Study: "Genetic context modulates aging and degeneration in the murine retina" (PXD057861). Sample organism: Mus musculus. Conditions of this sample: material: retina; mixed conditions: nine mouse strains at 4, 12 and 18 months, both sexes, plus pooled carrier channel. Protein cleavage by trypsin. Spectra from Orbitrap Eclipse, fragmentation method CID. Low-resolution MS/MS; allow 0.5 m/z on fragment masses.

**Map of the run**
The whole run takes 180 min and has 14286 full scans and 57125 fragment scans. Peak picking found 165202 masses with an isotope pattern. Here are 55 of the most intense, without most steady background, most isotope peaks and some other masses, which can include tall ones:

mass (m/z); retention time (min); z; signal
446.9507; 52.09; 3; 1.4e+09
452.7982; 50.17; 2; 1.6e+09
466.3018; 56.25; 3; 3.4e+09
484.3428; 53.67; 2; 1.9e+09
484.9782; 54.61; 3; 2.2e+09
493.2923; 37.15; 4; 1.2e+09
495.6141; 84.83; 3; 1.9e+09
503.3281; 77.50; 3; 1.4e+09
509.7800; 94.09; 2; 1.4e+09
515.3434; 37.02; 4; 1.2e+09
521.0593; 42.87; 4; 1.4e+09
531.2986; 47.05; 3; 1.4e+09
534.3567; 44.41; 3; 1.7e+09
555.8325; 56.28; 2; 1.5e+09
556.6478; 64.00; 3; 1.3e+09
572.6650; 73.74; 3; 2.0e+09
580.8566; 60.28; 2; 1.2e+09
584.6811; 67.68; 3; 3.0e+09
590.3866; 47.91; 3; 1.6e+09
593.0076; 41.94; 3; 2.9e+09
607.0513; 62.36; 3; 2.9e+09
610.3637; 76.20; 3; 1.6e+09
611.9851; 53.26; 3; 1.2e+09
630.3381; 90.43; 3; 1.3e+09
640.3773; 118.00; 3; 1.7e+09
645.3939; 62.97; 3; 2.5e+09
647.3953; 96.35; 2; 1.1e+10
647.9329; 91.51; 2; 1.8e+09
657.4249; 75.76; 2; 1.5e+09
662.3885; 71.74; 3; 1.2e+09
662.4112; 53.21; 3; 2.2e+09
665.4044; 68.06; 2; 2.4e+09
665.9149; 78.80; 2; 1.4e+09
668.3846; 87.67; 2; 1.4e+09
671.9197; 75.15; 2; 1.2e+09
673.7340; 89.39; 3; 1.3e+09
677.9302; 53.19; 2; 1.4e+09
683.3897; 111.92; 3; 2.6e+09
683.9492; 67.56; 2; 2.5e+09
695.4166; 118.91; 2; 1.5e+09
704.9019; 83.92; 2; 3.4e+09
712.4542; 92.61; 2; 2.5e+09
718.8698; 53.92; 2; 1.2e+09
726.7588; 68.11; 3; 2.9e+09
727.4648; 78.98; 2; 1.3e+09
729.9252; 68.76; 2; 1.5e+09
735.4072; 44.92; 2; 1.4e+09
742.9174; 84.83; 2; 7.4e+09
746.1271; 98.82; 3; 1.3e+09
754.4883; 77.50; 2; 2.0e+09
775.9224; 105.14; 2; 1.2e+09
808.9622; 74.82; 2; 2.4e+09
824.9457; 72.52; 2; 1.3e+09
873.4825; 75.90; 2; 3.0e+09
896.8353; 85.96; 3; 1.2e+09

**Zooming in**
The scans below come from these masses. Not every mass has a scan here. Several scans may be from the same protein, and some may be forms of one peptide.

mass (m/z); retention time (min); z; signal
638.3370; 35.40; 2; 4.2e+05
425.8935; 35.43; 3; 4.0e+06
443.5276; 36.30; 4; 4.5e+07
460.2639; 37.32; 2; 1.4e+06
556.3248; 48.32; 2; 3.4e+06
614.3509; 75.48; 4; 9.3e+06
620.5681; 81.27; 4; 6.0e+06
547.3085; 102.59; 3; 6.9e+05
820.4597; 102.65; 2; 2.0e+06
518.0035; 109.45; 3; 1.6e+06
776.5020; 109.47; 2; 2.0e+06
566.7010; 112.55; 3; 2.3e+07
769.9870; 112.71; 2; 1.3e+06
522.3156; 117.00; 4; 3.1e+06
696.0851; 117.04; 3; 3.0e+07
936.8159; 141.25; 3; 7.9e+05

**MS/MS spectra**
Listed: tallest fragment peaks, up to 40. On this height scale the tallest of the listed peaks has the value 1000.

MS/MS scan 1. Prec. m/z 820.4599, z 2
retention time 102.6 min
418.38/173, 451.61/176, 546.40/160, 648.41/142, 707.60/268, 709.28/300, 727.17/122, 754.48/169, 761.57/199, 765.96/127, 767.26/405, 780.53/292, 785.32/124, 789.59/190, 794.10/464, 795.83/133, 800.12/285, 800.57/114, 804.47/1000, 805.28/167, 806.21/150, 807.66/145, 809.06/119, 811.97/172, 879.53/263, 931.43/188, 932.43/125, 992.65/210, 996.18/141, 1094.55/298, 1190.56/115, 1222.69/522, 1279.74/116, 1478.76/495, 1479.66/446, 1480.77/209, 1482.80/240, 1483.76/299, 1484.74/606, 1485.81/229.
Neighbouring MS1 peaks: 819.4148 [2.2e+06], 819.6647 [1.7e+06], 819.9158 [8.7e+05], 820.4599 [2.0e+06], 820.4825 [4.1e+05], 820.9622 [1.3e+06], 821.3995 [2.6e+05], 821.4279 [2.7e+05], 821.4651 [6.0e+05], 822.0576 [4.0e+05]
Top candidate: [+304.2071]-LQYAVISEAWR
Assignment confidence: 0.99
Protein: Lambda-crystallin homolog (Cryl1, Q99KP3)
Fragment matches:
1222.69	y10
1094.55	y9
780.53	b4
879.53	b5
992.65	b6
761.57	y6
931.43	y8
418.38	b1
546.40	b2
648.41	y5
932.43	y8 isotope
1279.74	b9

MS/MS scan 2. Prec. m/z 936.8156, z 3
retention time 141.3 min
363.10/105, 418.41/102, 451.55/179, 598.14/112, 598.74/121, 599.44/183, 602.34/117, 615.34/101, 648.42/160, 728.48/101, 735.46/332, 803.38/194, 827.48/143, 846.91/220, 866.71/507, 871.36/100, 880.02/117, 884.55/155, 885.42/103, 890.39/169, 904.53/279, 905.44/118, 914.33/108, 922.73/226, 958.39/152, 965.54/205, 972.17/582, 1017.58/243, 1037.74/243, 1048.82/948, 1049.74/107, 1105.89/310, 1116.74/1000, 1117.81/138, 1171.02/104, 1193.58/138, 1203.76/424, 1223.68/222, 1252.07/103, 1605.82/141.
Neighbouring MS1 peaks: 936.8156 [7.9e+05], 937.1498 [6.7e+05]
Top candidate: [+304.2071]-LVEEEIVSPSDLDLVMSDGLGMR
Assignment confidence: 0.99
Protein: Lambda-crystallin homolog (Cryl1, Q99KP3)
Fragment matches:
1116.74	b7
972.17	b15++
1203.76	b8
735.46	y7
904.53	b5
1037.74	b16++
1017.58	y19++ or b6
922.73	b14++
1223.68	b20++
846.91	y16++
965.54	y9
803.38	y15++
648.42	y6
1605.82	y15
1117.81	b7 isotope
1193.58	y11
905.44	b5 isotope
1252.07	b21++
418.41	b1

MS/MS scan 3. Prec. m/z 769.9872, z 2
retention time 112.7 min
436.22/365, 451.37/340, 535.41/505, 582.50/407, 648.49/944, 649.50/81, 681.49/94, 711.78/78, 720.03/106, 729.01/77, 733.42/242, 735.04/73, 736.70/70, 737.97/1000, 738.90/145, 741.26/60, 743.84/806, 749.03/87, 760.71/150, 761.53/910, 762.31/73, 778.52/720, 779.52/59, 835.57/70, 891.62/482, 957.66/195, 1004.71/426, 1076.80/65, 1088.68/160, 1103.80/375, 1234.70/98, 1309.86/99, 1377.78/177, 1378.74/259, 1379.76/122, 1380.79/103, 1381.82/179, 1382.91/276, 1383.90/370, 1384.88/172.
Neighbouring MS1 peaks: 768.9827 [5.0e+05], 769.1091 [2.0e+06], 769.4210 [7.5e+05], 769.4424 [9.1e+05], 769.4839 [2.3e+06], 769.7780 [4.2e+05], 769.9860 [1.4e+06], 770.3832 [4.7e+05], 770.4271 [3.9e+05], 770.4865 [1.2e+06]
Top candidate: [+304.2071]-MVLLPVMK[+304.2071]
Assignment confidence: 0.99
Protein: Spermatid perinuclear RNA-binding protein (Strbp, Q91WM1)
Fragment matches:
648.49	b3
778.52	y4
535.41	b2
891.62	y5
1004.71	y6
582.50	y2
1103.80	y7
436.22	b1
451.37	y1
957.66	b6
1088.68	b7
681.49	y3
649.50	b3 isotope
779.52	y4 isotope

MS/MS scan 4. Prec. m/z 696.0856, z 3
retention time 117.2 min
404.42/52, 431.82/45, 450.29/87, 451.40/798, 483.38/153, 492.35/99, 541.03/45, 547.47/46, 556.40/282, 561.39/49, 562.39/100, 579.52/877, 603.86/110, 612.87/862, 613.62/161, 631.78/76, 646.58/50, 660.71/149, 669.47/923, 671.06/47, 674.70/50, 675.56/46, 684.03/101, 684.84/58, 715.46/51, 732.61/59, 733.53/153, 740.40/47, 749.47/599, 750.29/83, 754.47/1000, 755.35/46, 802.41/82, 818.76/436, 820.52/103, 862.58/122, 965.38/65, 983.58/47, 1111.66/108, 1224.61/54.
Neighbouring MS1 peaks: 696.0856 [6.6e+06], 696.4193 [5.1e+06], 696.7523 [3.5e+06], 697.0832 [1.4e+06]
Top candidate: [+304.2071]-VESLSYQLLGLQK[+304.2071]
Assignment confidence: 0.99
Protein: Lamin-B2 (Lmnb2, P21619)
Fragment matches:
754.47	b11++
669.47	b9++
579.52	y2
612.87	b8++
451.40	y1
749.47	y4
818.76	b12++
556.40	b7++
483.38	b6-H2O++
733.53	b4
660.71	b9-H2O++
862.58	y5
603.86	b8-H2O++
1111.66	b7
820.52	b5
562.39	y2-NH3
492.35	b6++
750.29	y4 isotope
732.61	y4-NH3
1224.61	b8
404.42	b1
715.46	b4-H2O
561.39	y2-H2O
983.58	b6
547.47	b7-H2O++
431.82	y5++

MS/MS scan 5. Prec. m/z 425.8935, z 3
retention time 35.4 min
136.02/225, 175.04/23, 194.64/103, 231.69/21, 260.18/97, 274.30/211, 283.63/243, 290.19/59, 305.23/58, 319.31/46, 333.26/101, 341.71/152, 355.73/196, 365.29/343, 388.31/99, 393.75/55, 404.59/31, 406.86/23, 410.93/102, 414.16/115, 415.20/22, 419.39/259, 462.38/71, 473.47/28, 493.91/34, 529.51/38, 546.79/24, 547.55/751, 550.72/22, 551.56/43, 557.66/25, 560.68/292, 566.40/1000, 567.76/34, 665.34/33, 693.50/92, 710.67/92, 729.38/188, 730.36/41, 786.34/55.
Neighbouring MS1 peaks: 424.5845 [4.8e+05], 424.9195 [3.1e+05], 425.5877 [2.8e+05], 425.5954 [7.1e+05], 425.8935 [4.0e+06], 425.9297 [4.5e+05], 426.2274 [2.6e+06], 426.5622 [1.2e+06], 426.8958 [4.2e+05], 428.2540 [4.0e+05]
Top candidate: [+304.2071]-NFYVTGDR
Assignment confidence: 0.99
Protein: Acyl-coenzyme A synthetase ACSM4, mitochondrial (Acsm4, Q80W40)
Fragment matches:
566.40	b2
547.55	y5
365.29	b3++
419.39	b1
136.02	Y immonium
274.30	y5++
355.73	y6++
729.38	b3
710.67	y6
693.50	y6-NH3
290.19	y2
551.56	b7++
730.36	b3 isotope
493.91	b6++
175.04	y1

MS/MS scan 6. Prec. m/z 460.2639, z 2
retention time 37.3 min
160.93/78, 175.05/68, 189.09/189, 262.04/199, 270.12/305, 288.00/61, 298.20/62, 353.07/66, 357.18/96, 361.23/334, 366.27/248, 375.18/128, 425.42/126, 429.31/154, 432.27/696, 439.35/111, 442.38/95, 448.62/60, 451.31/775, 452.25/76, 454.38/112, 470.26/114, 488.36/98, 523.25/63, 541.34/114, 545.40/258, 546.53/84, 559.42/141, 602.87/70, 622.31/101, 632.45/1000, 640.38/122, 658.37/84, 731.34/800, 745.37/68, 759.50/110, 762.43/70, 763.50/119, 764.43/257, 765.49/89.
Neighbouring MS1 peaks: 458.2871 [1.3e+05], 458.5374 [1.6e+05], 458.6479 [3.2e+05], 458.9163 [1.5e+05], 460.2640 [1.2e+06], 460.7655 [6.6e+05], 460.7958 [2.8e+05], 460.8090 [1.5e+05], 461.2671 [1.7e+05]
Top candidate: no reliable match

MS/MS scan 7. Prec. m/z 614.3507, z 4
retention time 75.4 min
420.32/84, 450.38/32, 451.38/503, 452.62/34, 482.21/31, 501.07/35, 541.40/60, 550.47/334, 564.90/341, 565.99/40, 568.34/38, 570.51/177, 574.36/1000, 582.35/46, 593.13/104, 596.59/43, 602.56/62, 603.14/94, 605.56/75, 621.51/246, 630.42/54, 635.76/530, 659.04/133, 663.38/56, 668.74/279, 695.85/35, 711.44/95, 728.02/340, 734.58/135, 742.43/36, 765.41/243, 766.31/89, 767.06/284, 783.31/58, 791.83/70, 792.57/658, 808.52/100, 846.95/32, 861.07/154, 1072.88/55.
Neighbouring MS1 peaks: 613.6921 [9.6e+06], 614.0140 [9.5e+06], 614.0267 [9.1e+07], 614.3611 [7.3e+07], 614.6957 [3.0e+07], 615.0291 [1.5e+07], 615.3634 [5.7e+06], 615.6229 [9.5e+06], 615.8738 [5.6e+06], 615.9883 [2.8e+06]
Top candidate: no confident match

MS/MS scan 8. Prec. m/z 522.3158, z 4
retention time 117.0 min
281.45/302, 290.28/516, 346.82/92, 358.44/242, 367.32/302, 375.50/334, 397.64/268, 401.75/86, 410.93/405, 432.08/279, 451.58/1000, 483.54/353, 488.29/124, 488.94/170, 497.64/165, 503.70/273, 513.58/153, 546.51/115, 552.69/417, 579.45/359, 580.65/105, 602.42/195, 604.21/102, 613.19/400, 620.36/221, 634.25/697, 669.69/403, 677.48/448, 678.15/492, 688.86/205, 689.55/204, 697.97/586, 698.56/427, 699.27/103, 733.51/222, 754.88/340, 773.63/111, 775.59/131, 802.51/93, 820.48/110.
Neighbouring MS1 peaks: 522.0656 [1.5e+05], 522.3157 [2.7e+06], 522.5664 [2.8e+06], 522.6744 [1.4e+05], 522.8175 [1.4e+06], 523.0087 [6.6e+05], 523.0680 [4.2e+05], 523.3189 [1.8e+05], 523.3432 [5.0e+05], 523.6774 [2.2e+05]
The same neutral mass as scan 4, in a different charge state and at about the same time. Shared peaks include scan 4's b4, b5, b8++, b9++, b11++, y1, y2 and y5++.
Top candidate: [+304.2071]-VESLSYQLLGLQK[+304.2071]
Assignment confidence: 0.99
Protein: Lamin-B2 (Lmnb2, P21619)
Fragment matches:
451.58	y1
634.25	y8++
697.97	b10++
290.28	y2++
677.48	y9++
552.69	y7++
669.69	b9++
613.19	b8++
579.45	y2
483.54	b6-H2O++
754.88	b11++
375.50	y4++
432.08	y5++
733.51	b4
620.36	b3
602.42	b3-H2O
488.29	y6++
820.48	b5
802.51	b5-H2O
346.82	y3++

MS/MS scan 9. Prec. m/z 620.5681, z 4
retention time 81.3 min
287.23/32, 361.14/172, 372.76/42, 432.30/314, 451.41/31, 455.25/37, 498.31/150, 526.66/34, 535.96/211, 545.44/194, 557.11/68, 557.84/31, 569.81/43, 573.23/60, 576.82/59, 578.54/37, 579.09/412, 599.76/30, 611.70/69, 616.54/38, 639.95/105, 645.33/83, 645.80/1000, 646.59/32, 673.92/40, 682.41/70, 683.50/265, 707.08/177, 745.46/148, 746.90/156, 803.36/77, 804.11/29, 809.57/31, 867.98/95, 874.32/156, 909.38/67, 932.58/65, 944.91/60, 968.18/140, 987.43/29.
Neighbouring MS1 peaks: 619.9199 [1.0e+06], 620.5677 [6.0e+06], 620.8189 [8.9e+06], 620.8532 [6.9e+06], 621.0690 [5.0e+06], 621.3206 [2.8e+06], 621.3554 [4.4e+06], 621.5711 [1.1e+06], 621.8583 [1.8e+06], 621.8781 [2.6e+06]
Top candidate: [+304.2071]-QASAAENHIHELEEALAGER
Assignment confidence: 0.99
Protein: Lamin-B2 (Lmnb2, P21619)
Fragment matches:
645.80	b15+++
579.09	b13+++
432.30	y4
545.44	y5
707.08	b17+++
361.14	y3
746.90	b11++
874.32	y15++ or y8
498.31	b11+++
745.46	y7
968.18	b15++
867.98	b13++
645.33	b4-NH3
682.41	b10++
932.58	b14++
287.23	y2-NH3
809.57	y14++
987.43	y9

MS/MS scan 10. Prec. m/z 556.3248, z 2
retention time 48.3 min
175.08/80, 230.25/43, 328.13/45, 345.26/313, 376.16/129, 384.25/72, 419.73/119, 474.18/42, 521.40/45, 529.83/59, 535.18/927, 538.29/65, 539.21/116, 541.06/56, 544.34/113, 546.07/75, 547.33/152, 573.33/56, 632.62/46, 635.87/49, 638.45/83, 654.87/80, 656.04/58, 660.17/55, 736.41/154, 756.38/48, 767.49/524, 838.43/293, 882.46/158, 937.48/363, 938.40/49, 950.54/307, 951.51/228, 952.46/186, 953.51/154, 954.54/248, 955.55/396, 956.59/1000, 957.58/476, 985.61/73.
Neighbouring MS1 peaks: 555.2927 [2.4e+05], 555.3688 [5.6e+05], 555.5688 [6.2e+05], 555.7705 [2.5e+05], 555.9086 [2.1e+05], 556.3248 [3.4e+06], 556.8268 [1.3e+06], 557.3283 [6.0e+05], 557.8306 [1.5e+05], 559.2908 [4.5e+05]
Top candidate: [+304.2071]-AYVEAVR
Assignment confidence: 0.99
Protein: BBSome complex member BBS4 (Bbs4, Q8C1Z7)
Fragment matches:
767.49	b4
937.48	b6
345.26	y3
838.43	b5
736.41	y6
547.33	prec-H2O++
376.16	b1
539.21	b2
638.45	b3
175.08	y1
573.33	y5
938.40	b6 isotope
328.13	y3-NH3
521.40	b2-H2O
474.18	y4

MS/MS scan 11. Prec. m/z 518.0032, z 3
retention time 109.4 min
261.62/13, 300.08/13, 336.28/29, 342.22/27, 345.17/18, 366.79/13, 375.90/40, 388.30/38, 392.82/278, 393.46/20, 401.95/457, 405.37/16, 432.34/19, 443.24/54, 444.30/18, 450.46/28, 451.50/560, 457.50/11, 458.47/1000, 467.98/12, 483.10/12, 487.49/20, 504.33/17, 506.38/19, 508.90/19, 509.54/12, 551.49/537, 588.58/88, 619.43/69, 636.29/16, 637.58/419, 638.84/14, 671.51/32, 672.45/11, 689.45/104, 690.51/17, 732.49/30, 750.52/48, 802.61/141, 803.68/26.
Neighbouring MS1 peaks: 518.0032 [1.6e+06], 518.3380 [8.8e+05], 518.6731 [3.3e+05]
Top candidate: [+304.2071]-ALVTLLDAK[+304.2071]
Assignment confidence: 0.99
Protein: Protein phosphatase 1F (Ppm1f, Q8CGA0)
Fragment matches:
458.47	b6++
451.50	y1
551.49	b8++
401.95	b5++
637.58	y3
392.82	b5-H2O++
802.61	b5
689.45	b4
588.58	b3
619.43	y3-H2O
750.52	y4
375.90	y4++
671.51	b4-H2O
732.49	y4-H2O
336.28	b4-H2O++
803.68	b5 isotope
690.51	b4 isotope
672.45	b4-H2O isotope

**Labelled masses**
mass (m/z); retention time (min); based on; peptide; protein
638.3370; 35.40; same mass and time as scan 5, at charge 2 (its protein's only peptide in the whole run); [+304.2071]-NFYVTGDR; Acsm4 (rests on one peptide)
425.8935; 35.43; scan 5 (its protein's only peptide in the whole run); [+304.2071]-NFYVTGDR; Acsm4 (rests on one peptide)
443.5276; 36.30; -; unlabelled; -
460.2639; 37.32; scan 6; unlabelled; -
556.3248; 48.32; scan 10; [+304.2071]-AYVEAVR; Bbs4
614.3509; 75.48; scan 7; unlabelled; -
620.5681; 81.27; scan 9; [+304.2071]-QASAAENHIHELEEALAGER; Lmnb2
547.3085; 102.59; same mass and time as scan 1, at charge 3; [+304.2071]-LQYAVISEAWR; Cryl1
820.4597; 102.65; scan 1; [+304.2071]-LQYAVISEAWR; Cryl1
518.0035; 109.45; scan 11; [+304.2071]-ALVTLLDAK[+304.2071]; Ppm1f
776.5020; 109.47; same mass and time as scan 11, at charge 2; [+304.2071]-ALVTLLDAK[+304.2071]; Ppm1f
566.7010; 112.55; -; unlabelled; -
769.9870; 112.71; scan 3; [+304.2071]-MVLLPVMK[+304.2071]; Strbp
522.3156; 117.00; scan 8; [+304.2071]-VESLSYQLLGLQK[+304.2071]; Lmnb2
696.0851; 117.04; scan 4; [+304.2071]-VESLSYQLLGLQK[+304.2071]; Lmnb2
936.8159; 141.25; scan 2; [+304.2071]-LVEEEIVSPSDLDLVMSDGLGMR; Cryl1

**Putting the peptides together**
- Scans 1 and 2: 2 peptides of Lambda-crystallin homolog (Cryl1, Q99KP3). These scans cover residues 198-231 of its 319 residues.
- Scans 4, 8 and 9: 2 peptides of Lamin-B2 (Lmnb2, P21619). These scans cover residues 292-324 of its 596 residues.